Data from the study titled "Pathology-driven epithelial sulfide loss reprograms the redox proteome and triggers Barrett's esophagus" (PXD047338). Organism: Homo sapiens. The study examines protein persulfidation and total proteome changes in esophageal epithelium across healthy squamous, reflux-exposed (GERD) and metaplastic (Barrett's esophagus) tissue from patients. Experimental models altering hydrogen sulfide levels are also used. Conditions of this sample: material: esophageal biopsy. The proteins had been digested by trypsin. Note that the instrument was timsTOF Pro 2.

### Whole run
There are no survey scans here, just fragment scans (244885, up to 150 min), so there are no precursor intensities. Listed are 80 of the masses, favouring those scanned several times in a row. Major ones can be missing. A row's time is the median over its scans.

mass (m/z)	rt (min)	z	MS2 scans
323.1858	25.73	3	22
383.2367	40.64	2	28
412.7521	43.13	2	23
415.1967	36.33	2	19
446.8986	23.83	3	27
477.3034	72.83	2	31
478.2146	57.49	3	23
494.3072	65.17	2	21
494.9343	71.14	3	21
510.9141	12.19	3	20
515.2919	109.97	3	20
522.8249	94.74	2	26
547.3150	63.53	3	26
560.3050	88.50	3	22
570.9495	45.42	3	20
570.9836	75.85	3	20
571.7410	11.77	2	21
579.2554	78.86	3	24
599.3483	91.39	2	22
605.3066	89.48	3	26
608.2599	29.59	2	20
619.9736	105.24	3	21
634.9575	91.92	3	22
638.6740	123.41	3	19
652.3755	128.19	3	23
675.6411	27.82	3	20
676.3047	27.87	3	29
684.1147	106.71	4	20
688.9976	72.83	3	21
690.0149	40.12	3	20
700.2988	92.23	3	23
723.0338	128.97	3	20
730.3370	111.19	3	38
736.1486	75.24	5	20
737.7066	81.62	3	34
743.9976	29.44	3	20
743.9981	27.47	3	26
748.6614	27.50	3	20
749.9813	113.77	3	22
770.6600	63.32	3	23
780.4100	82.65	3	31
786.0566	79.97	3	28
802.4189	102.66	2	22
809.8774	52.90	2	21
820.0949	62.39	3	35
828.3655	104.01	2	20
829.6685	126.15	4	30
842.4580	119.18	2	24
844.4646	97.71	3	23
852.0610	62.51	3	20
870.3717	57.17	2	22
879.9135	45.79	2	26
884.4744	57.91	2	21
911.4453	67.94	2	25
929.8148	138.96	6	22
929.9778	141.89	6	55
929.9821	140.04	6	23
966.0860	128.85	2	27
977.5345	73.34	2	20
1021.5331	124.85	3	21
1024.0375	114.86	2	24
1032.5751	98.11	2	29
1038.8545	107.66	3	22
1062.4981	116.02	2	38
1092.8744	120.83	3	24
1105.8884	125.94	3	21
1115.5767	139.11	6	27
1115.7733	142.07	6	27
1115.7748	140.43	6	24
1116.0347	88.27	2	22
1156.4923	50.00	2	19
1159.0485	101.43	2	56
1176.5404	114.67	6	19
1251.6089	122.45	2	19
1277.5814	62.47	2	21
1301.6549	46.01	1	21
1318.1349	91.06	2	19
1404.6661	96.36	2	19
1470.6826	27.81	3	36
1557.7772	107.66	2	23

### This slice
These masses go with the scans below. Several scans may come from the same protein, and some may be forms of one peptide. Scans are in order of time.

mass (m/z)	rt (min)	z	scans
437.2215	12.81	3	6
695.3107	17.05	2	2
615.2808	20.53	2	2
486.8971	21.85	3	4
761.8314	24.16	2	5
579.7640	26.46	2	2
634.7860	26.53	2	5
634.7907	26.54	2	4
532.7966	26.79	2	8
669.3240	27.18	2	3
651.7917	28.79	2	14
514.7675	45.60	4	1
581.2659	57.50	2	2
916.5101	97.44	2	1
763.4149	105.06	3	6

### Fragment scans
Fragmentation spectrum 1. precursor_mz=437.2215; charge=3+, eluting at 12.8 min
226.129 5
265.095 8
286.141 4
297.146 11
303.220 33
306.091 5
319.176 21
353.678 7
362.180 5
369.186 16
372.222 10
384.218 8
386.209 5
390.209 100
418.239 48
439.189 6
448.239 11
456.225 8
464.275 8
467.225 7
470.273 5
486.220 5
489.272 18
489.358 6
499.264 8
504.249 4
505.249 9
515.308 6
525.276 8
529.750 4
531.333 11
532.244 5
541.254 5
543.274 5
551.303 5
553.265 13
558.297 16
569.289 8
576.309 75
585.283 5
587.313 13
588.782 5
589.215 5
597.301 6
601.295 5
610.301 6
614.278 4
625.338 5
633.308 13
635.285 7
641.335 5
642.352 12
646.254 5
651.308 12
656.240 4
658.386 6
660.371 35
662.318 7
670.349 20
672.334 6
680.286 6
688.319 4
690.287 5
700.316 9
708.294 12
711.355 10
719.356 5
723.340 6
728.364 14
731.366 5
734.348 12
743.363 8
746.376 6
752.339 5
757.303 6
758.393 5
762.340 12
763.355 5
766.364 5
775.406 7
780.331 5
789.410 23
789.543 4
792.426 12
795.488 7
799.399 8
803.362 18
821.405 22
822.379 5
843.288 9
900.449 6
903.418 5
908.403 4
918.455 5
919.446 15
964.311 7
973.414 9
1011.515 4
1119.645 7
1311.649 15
Annotated peaks: y3 +GSR 319.176; y4 +A 390.209; y5 +V 489.272; y6 +S 576.309; y7 +M[+15.9949] 723.340; y7++ 362.180; b6 587.313; b7 +M[+15.9949] 734.348; y6-H2O 558.297; y8-CH4SO 746.376; b4-H2O 369.186; b7-CH4SO 670.349; b8-H2O 803.362; b9-NH3 903.418
Proposed peptide: GNKSISM[+15.9949]SVAGSR (high)
Protein: Keratin, type II cytoskeletal 4 (KRT4, P19013) (or a close relative), a common contaminant

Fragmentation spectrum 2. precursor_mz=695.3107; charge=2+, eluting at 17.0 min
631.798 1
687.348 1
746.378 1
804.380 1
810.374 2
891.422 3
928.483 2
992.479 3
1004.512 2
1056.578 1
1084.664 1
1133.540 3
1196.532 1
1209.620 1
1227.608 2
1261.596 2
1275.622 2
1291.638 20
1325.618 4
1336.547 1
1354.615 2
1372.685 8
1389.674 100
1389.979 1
Annotated peaks: y8 810.374; y8-CH4SO 746.378; y10-H3PO4 992.479
Proposed peptide: GNKS[+79.9663]ISM[+15.9949]SVAGSR (low)
Protein: Keratin, type II cytoskeletal 4 (KRT4, P19013) (or a close relative), a common contaminant, if the peptide is right

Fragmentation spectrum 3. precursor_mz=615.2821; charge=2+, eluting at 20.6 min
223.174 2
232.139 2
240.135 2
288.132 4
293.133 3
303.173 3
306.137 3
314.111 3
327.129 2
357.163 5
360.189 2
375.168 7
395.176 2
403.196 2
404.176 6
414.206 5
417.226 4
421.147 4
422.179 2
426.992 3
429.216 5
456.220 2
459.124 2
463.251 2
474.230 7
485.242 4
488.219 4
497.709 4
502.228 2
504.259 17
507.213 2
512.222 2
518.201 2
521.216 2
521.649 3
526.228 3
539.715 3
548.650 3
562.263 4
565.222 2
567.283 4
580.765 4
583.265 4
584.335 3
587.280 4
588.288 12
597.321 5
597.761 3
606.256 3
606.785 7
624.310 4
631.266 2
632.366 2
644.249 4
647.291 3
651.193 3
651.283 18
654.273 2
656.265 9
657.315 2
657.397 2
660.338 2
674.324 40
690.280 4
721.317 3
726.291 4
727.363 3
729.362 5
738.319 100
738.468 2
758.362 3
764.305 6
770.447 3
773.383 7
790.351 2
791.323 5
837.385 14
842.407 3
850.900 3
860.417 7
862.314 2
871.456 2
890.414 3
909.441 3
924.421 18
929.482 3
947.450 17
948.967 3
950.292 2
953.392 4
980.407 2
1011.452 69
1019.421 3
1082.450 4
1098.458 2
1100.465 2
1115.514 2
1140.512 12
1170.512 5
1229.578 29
Annotated peaks: y2 +GR 232.139; y3 +A 303.173; y5 +GG 417.226; y6 +S 504.259; y7 +M[+15.9949] 651.283; y8 +S 738.319; y9 +V 837.385; y10 +S 924.421; y11 +S 1011.452; y8-CH4SO 674.324; y10-CH4SO 860.417; y11-CH4SO 947.450; y11-NH3++ 497.709; y12-H2O 1140.512; b3-H2O 288.132; b4-H2O 375.168; b5-H2O 474.230; b11-H2O 980.407
Proposed peptide: AFSSVSM[+15.9949]SGGAGR (very high)
Protein: Keratin, type II cytoskeletal 4 (KRT4, P19013) (or a close relative), a common contaminant

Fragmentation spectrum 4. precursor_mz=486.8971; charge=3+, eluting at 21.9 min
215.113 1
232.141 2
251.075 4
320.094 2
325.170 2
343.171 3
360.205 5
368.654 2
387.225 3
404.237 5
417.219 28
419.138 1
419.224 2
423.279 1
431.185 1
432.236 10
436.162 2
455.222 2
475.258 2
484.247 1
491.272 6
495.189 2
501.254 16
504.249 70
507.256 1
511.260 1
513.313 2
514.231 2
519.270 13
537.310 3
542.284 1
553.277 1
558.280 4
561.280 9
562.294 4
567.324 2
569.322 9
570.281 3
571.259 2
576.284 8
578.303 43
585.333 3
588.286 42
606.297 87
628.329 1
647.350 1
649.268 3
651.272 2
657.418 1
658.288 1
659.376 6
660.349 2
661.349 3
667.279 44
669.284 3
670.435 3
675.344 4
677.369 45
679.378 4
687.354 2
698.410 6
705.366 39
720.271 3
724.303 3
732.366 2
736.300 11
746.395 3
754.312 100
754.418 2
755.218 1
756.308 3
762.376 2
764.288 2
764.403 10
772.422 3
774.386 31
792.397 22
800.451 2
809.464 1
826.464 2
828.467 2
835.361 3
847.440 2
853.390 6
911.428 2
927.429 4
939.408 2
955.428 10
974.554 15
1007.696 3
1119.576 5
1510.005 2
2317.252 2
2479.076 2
Compared with scan 3, the neutral mass is about 229.12 Da heavier. Recurring here: scan 3's y2, y5 and y6.
Annotated peaks: y2 +GR 232.141; y4 +GA 360.205; y5 +G 417.219; y6 +S 504.249; y7 +M[+31.9898] 667.279; y8 +S 754.312; y9 +V 853.390; y11++ +SS 514.231; b4 432.236; b5 +S 519.270; b6 +S 606.297; b7 +V 705.366; b8 +S 792.397; b9 +M[+31.9898] 955.428; y2-NH3 215.113; y4-NH3 343.171; y7-H2O 649.268; y8-H2O 736.300; y8-H2O++ 368.654; y9-H2O 835.361; b5-H2O 501.254; b6-H2O 588.286; b7-H2O 687.354; b8-H2O 774.386; a4 404.237; a5 491.272; a6 578.303; a7 677.369; a8 764.403; a9 927.429
Proposed peptide: RGAFSSVSM[+31.9898]SGGAGR (high)
Protein: Keratin, type II cytoskeletal 4 (KRT4, P19013) (or a close relative), a common contaminant

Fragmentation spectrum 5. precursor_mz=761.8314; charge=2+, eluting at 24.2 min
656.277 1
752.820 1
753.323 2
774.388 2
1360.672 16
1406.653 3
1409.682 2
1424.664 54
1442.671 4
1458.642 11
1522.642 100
Annotated peaks: b8-H3PO4 774.388; prec-H2O++ 752.820; prec-NH3++ 753.323; prec 1522.642
Proposed peptide: RGAFSSVS[+79.9663]M[+15.9949]SGGAGR (very low); RGAFSS[+79.9663]VSM[+15.9949]SGGAGR (very low); RGAFS[+79.9663]SVSM[+15.9949]SGGAGR (very low); RGAFSSVSM[+15.9949]S[+79.9663]GGAGR (very low)
Protein: Keratin, type II cytoskeletal 4 (KRT4, P19013) (or a close relative), a common contaminant, if the peptide is right

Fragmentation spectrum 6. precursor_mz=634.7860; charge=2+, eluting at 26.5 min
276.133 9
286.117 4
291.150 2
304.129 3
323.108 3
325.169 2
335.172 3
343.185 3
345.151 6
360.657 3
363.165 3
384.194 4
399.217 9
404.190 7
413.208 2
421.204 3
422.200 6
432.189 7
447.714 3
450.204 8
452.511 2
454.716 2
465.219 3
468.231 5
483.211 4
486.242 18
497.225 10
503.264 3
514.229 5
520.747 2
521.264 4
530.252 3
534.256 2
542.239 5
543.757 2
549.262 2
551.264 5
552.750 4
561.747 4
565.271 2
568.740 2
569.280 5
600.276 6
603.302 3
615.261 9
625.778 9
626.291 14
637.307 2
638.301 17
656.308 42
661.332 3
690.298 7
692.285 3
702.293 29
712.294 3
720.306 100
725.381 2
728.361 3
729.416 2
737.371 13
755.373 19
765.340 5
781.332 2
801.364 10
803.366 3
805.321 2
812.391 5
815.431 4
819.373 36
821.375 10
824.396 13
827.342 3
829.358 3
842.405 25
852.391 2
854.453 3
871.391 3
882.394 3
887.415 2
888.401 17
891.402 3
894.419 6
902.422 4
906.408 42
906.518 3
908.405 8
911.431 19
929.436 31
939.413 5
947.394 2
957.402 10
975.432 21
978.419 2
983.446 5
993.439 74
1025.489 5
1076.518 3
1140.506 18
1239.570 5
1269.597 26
Annotated peaks: y6 486.242; y8 +SM[+15.9949] 720.306; y8++ 360.657; y9 +V 819.373; y10 +S 906.408; y11 +S 993.439; y11++ 497.225; y12 +F 1140.506; b3 +GAF 276.133; b4 +S 363.165; b6 +SV 549.262; y6-H2O 468.231; y7-CH4SO 569.280; y7-H2O 615.261; y8-CH4SO 656.308; y8-H2O 702.293; y9-CH4SO 755.373; y9-H2O 801.364; y10-CH4SO 842.405; y10-H2O 888.401; y11-CH4SO 929.436; y11-H2O 975.432; y12-H2O++ 561.747; b4-H2O 345.151; b5-H2O 432.189; a4 335.172; prec-H2O++ 625.778; int(FSSV) 421.204
Proposed peptide: GAFSSVSM[+15.9949]S[-18.0106]GGAGR (very low)
Protein: Keratin, type II cytoskeletal 4 (KRT4, P19013) (or a close relative), a common contaminant, if the peptide is right

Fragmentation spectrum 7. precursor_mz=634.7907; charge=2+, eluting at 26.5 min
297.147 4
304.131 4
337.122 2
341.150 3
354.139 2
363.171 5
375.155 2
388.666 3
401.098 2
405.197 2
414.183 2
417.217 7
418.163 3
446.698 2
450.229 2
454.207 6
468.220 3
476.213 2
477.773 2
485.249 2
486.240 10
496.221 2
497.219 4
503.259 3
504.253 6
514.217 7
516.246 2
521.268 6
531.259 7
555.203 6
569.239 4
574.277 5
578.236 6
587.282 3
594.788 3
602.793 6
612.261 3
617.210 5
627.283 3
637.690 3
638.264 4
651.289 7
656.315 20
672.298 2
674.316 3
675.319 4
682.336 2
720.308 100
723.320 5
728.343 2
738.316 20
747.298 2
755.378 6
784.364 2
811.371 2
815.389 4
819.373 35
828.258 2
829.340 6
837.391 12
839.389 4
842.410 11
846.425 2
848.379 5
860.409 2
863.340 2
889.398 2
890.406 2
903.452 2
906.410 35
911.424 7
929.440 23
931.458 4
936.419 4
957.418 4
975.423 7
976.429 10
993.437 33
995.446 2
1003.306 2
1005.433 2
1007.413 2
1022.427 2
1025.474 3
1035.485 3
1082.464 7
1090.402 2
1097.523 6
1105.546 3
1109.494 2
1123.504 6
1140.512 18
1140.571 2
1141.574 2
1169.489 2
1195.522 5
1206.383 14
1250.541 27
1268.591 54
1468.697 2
Relative to scan 3, the neutral mass is about 39.02 Da heavier. Shared peaks include that scan's y5, y6 and y7.
Annotated peaks: y5 417.217; y6 +S 504.253; y7 +M[+15.9949] 651.289; y8 +S[-18.0106] 720.308; y9 +V 819.373; y10 +S 906.410; y11 +S 993.437; y11++ 497.219; y12 +F 1140.512; b4 363.171; y6-H2O 486.240; y8-CH4SO 656.315; y9-CH4SO 755.378; y10-CH4SO 842.410; y10-NH3 889.398; y11-CH4SO 929.440; y11-H2O 975.423; y11-NH3 976.429; y12-NH3 1123.504; b6-H2O 531.259; y10-NH3 isotope 890.406
Proposed peptide: GAFSSVS[-18.0106]M[+15.9949]SGGAGR (moderate); GAFSS[-18.0106]VSM[+15.9949]SGGAGR (very low)
Protein: Keratin, type II cytoskeletal 4 (KRT4, P19013) (or a close relative), a common contaminant

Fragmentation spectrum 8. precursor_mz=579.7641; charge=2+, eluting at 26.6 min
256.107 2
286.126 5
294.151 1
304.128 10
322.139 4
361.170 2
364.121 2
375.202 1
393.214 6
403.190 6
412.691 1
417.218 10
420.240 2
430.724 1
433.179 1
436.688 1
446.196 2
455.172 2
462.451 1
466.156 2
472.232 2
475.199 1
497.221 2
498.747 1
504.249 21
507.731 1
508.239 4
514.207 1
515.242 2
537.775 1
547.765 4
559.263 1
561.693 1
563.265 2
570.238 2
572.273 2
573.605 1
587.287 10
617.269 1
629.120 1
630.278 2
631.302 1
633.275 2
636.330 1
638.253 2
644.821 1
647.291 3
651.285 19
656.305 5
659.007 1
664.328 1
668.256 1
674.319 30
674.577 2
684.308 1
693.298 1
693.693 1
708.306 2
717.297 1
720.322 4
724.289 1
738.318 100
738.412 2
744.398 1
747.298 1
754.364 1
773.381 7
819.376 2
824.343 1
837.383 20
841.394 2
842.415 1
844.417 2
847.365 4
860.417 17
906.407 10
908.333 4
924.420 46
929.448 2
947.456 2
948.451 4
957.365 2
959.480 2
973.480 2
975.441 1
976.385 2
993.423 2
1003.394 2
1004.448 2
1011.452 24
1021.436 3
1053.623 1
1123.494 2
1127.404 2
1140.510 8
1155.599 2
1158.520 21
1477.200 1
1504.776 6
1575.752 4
Relative to scan 3, the neutral mass is about 71.04 Da lighter. The peaks in common include scan 3's y5, y6, y7, y8, y9, y10 and y11.
Annotated peaks: y5 417.218; y6 +S 504.249; y7 +M[+15.9949] 651.285; y8 +S 738.318; y9 +V 837.383; y10 +S 924.420; y11 +S 1011.452; b3 +FSS 322.139; b5 +VS 508.239; y7-CH4SO 587.287; y7-H2O 633.275; y8-CH4SO 674.319; y9-H2O 819.376; y10-CH4SO 860.417; y10-H2O 906.407; y11-CH4SO 947.456; y11-H2O++ 497.221; b3-H2O 304.128; b4-H2O 403.190; b7-H2O 724.289; prec-CH4SO++ 547.765; prec 1158.520; int(SSVS) 361.170
Proposed peptide: FSSVSM[+15.9949]SGGAGR (very high)
Protein: Keratin, type II cytoskeletal 4 (KRT4, P19013) (or a close relative), a common contaminant

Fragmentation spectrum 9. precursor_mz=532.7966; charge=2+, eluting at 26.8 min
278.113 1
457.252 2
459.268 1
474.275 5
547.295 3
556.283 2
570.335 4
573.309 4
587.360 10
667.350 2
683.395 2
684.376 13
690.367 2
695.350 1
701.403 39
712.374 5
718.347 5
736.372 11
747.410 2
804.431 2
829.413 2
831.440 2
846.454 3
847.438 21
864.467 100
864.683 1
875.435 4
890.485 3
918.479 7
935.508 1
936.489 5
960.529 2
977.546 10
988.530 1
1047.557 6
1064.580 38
Annotated peaks: y4 474.275; y5 +L 587.360; y6 +N 701.403; y7 +Y 864.467; y8 +L 977.546; b6 747.410; b7 +G 804.431; b8 +N 918.479; y4-NH3 457.252; y5-NH3 570.335; y6-NH3 684.376; y7-NH3 847.438; y8-NH3 960.529; a8 890.485; prec 1064.580; int(YN) 278.113; int(YNLR) 547.295
Proposed peptide: SLYNLRGNK (very high)
Protein: Keratin, type II cytoskeletal 4 (KRT4, P19013) (or a close relative), a common contaminant

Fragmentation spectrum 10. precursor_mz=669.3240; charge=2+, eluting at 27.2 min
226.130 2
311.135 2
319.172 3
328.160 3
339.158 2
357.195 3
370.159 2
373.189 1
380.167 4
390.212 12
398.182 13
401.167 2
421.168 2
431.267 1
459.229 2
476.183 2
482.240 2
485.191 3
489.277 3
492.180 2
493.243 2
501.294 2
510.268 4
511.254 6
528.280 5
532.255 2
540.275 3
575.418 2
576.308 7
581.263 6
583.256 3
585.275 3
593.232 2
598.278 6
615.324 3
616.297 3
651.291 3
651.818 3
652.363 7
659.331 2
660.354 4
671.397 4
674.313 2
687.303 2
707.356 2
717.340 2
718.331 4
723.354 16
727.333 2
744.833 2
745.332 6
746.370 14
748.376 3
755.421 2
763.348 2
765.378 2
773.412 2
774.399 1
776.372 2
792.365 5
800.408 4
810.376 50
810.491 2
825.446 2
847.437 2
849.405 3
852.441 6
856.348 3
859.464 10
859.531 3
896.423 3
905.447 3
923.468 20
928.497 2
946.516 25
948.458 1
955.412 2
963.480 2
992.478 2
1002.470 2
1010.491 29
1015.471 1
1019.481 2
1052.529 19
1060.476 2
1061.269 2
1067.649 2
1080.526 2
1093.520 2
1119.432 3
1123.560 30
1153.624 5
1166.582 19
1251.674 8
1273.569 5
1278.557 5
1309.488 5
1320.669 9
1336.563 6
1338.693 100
Against scan 1, this peptide measures about 27.99 Da heavier. Recurring here: scan 1's y3, y4, y5, y6 and y7.
Annotated peaks: y3 +GSR 319.172; y4 +A 390.212; y5 +V 489.277; y6 +S 576.308; y7 +M[+15.9949] 723.354; y8 +S 810.376; y9 +I 923.468; y10 +S 1010.491; y11 +K[+27.9949] 1166.582; b3 +GNK[+27.9949] 328.160; b5 +SI 528.280; b10 1019.481; y8-H2O 792.365; y9-CH4SO 859.464; y9-H2O 905.447; y10-H2O 992.478; b3-NH3 311.135; b5-H2O 510.268; b5-NH3 511.254; b6-NH3 598.278
Proposed peptide: GNK[+27.9949]SISM[+15.9949]SVAGSR (high)
Protein: Keratin, type II cytoskeletal 4 (KRT4, P19013) (or a close relative), a common contaminant

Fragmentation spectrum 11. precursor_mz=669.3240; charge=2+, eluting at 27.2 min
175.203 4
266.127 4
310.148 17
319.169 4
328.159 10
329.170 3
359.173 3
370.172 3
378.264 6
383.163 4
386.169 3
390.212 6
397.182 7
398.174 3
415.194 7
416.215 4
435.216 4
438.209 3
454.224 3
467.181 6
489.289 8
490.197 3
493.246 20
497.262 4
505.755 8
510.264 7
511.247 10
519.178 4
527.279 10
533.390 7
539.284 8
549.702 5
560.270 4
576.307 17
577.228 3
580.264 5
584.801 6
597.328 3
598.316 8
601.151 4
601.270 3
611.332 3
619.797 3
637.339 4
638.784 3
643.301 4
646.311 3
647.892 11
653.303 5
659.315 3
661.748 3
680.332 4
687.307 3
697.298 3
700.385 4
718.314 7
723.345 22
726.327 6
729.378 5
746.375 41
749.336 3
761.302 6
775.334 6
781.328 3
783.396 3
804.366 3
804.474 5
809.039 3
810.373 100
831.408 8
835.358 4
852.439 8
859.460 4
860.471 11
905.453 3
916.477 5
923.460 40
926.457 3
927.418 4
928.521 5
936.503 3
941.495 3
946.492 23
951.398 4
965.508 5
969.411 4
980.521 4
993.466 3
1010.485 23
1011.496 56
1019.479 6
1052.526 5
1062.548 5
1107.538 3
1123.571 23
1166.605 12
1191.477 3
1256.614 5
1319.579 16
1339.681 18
The same precursor as scan 10 and at about the same time. Shared peaks include that scan's y3, y4, y6, y7, y8, y9, y10 and y11.
Annotated peaks: y3 +GSR 319.169; y4 +A 390.212; y6 +SV 576.307; y7 +M[+15.9949] 723.345; y8 +S 810.373; y9 +I 923.460; y10 +S 1010.485; y10++ 505.755; y11 +K[+27.9949] 1166.605; b3 +GNK[+27.9949] 328.159; b4 +S 415.194; b10 1019.479; y8-CH4SO 746.375; y9-CH4SO 859.460; y9-H2O 905.453; y10-CH4SO 946.492; y10-NH3 993.466; b3-H2O 310.148; b4-H2O 397.182; b4-NH3 398.174; b5-H2O 510.264; b5-NH3 511.247
Proposed peptide: GNK[+27.9949]SISM[+15.9949]SVAGSR (moderate); [+27.9949]-GNKSISM[+15.9949]SVAGSR (very low)
Protein: Keratin, type II cytoskeletal 4 (KRT4, P19013) (or a close relative), a common contaminant

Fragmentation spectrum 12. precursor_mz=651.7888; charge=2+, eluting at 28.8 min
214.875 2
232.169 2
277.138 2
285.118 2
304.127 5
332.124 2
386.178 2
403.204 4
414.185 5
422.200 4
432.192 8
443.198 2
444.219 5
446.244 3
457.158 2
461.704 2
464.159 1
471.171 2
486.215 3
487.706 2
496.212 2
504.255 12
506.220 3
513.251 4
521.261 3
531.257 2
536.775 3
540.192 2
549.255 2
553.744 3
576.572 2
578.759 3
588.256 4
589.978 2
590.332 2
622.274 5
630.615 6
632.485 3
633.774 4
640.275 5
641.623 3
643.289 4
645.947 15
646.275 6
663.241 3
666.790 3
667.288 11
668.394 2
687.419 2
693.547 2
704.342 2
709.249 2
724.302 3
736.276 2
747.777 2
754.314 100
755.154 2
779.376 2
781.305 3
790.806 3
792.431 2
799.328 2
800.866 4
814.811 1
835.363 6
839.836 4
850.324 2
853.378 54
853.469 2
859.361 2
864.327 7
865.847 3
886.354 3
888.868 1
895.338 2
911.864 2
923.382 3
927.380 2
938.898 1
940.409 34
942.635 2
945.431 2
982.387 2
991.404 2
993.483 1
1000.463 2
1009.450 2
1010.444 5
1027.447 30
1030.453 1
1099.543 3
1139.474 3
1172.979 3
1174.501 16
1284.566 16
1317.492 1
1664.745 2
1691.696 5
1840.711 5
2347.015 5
Against scan 4, the neutral mass is about 156.11 Da lighter. Shared peaks include that scan's y6, y7, y8 and y9. Shifted by that mass: scan 4's b9 to 799.328 (b8 here).
Annotated peaks: y6 504.255; y7 +M[+31.9898] 667.288; y8 +S 754.314; y9 +V 853.378; y10 +S 940.409; y11 +S 1027.447; y12 +F 1174.501; b8 799.328; b9 +S 886.354; y9-H2O 835.363; y10-NH3 923.382; y10-H2O++ 461.704; y11-H2O 1009.450; y12-H2O++ 578.759; b5-H2O 432.192; b6-H2O 531.257; b8-H2O 781.305; b11-H2O 982.387; prec-NH3++ 643.289
Proposed peptide: GAFSSVSM[+31.9898]SGGAGR (high)
Protein: Keratin, type II cytoskeletal 4 (KRT4, P19013) (or a close relative), a common contaminant

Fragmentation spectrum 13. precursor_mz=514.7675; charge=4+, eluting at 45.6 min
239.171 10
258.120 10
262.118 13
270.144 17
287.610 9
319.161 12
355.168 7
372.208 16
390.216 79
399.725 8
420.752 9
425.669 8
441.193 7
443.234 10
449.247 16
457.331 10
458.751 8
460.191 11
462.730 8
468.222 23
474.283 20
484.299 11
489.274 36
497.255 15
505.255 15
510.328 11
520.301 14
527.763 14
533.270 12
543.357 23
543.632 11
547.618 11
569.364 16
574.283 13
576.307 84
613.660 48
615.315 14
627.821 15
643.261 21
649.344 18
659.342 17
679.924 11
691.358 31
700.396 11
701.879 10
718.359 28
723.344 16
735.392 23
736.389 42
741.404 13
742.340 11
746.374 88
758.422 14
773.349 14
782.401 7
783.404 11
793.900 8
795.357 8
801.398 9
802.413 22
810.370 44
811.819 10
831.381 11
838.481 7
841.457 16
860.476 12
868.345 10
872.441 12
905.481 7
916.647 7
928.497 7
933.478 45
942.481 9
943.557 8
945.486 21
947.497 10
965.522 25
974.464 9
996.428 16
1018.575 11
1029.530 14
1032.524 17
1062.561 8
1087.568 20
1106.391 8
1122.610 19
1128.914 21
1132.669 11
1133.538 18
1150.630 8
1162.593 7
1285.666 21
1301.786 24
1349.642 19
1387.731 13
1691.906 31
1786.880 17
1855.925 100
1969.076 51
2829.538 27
Relative to scan 1, this peptide measures about 746.40 Da heavier. Recurring here: scan 1's y5, y6 and y7.
Annotated peaks: y5 489.274; y6 +S 576.307; y7 +M[+15.9949] 723.344; y8 +S 810.370; y17 1855.925; y7-CH4SO 659.342; y8-CH4SO 746.374; b5-NH3 574.283; b9-NH3 1029.530
Proposed peptide: SLYNLRGNKSISM[+15.9949]SVAGSR (high)
Protein: Keratin, type II cytoskeletal 4 (KRT4, P19013) (or a close relative), a common contaminant

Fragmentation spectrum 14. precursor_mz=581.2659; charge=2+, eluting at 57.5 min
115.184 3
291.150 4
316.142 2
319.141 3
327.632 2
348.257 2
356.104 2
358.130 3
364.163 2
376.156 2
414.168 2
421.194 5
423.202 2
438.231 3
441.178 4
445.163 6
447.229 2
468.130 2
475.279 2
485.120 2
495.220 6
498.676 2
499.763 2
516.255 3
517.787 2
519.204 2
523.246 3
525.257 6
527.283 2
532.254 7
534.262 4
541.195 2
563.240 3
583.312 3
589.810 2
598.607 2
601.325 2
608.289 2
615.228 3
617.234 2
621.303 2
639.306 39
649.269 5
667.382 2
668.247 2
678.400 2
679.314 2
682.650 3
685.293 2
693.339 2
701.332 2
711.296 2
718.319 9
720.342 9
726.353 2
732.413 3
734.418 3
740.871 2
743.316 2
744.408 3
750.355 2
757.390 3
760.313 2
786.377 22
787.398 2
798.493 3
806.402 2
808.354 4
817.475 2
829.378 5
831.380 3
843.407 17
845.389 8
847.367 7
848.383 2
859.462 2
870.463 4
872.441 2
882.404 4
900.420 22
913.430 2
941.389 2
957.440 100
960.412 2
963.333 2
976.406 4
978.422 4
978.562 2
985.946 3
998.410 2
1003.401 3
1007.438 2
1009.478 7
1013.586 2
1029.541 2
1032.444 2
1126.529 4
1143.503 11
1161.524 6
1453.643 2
Annotated peaks: y4 438.231; y5 +S 525.257; y7 +GG 639.306; y8 +F 786.377; y9 +G 843.407; y10 +G 900.420; y11 +G 957.440; b4 319.141; b5 +G 376.156; y7-H2O 621.303; y10-H2O 882.404; prec 1161.524
Proposed peptide: GFGGGFGGSFSGK (very high)
Protein: Keratin, type II cytoskeletal 4 (KRT4, P19013) (or a close relative), a common contaminant

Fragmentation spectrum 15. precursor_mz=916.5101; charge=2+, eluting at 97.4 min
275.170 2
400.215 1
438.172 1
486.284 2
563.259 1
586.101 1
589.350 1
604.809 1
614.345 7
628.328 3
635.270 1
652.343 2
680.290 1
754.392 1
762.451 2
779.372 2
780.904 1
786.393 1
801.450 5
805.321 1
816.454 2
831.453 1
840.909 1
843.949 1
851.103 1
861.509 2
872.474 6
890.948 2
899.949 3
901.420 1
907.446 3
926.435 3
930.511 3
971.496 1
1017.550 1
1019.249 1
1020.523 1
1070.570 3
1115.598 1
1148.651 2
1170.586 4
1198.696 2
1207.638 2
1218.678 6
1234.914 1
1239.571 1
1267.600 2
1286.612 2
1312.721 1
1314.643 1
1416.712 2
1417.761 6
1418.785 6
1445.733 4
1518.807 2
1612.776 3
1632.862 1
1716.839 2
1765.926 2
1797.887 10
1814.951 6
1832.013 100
Annotated peaks: y2 +QK 275.170; y5 +PEI 614.345; y8 +EID 971.496; y9 +V 1070.570; y10 +H 1207.638; y12 +PL 1417.761; y13 +T 1518.807; y14++ +L 816.454; b7 762.451; b8 +V 861.509; b11 +EID 1218.678; y11-NH3++ 652.343; prec 1832.013
Proposed peptide: SLLTPLHVEIDPEIQK (high)
Protein: Keratin, type II cytoskeletal 4 (KRT4, P19013) (or a close relative), a common contaminant

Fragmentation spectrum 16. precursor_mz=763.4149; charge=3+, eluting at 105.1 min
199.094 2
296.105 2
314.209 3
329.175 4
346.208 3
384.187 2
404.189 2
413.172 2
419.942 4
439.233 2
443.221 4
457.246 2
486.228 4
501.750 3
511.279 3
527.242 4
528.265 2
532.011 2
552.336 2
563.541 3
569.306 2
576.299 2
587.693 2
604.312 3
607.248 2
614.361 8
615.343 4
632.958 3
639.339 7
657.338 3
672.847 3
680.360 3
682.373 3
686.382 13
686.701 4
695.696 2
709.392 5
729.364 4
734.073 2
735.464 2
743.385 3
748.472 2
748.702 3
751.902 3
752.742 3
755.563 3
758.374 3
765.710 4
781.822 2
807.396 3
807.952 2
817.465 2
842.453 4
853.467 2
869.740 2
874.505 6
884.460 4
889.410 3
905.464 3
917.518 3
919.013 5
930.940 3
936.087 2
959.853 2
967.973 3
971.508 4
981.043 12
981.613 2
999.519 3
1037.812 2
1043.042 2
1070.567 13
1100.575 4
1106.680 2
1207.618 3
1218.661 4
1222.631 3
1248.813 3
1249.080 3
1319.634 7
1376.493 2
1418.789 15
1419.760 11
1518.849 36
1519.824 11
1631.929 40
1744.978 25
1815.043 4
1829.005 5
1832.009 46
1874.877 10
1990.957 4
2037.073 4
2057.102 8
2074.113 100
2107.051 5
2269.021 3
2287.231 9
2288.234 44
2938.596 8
Against scan 15, this peptide measures about 456.22 Da heavier. Recurring here: that scan's y8, y9 and y10. Shifted by that mass: scan 15's b7 to 1218.661 (b11 here).
Annotated peaks: y5 614.361; y6 +D 729.364; y7 +I 842.453; y8 +E 971.508; y9 +V 1070.567; y10 +H 1207.618; y10++ 604.312; y12++ +PL 709.392; y14 +LT 1631.929; y15 +L 1744.978; y16 +S 1832.009; y18 +NQ 2074.113; b4 457.246; b11 1218.661; y14-NH3++ 807.952; y18-NH3 2057.102; b4-H2O 439.233; b5-NH3 527.242; b6-H2O 639.339; b8-H2O 853.467; prec 2288.234; int(SLL) 314.209; int(INQS) 443.221
Proposed peptide: TINQSLLTPLHVEIDPEIQK (very high)
Protein: Keratin, type II cytoskeletal 4 (KRT4, P19013) (or a close relative), a common contaminant

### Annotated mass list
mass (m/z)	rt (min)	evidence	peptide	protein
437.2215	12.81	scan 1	GNKSISM[+15.9949]SVAGSR	KRT4 (or a close relative), a contaminant
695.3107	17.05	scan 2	GNKS[+79.9663]ISM[+15.9949]SVAGSR (uncertain)	KRT4 (or a close relative), a contaminant, if the peptide is right
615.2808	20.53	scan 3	AFSSVSM[+15.9949]SGGAGR	KRT4 (or a close relative), a contaminant
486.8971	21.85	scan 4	RGAFSSVSM[+31.9898]SGGAGR	KRT4 (or a close relative), a contaminant
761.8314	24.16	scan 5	RGAFSSVS[+79.9663]M[+15.9949]SGGAGR (only a guess)	KRT4 (or a close relative), a contaminant, if the peptide is right
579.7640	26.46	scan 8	FSSVSM[+15.9949]SGGAGR	KRT4 (or a close relative), a contaminant
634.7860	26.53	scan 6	GAFSSVSM[+15.9949]S[-18.0106]GGAGR (only a guess)	KRT4 (or a close relative), a contaminant, if the peptide is right
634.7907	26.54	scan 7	GAFSSVS[-18.0106]M[+15.9949]SGGAGR (site uncertain)	KRT4 (or a close relative), a contaminant
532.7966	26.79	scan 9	SLYNLRGNK	KRT4 (or a close relative), a contaminant
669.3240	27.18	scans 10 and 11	GNK[+27.9949]SISM[+15.9949]SVAGSR	KRT4 (or a close relative), a contaminant
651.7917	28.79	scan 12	GAFSSVSM[+31.9898]SGGAGR	KRT4 (or a close relative), a contaminant
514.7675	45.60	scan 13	SLYNLRGNKSISM[+15.9949]SVAGSR	KRT4 (or a close relative), a contaminant
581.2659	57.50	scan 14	GFGGGFGGSFSGK	KRT4 (or a close relative), a contaminant
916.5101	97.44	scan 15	SLLTPLHVEIDPEIQK	KRT4 (or a close relative), a contaminant
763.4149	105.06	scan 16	TINQSLLTPLHVEIDPEIQK	KRT4 (or a close relative), a contaminant

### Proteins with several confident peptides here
- Scans 1, 3, 4, 7, 8, 9, 10, 11, 12, 13, 14, 15 and 16: 10 peptides of Keratin, type II cytoskeletal 4 (KRT4, P19013), a common contaminant. These scans cover residues 27-41, 51-69, 84-96 and 113-132 of its 520 residues. Scans 2, 5 and 6 may belong here too.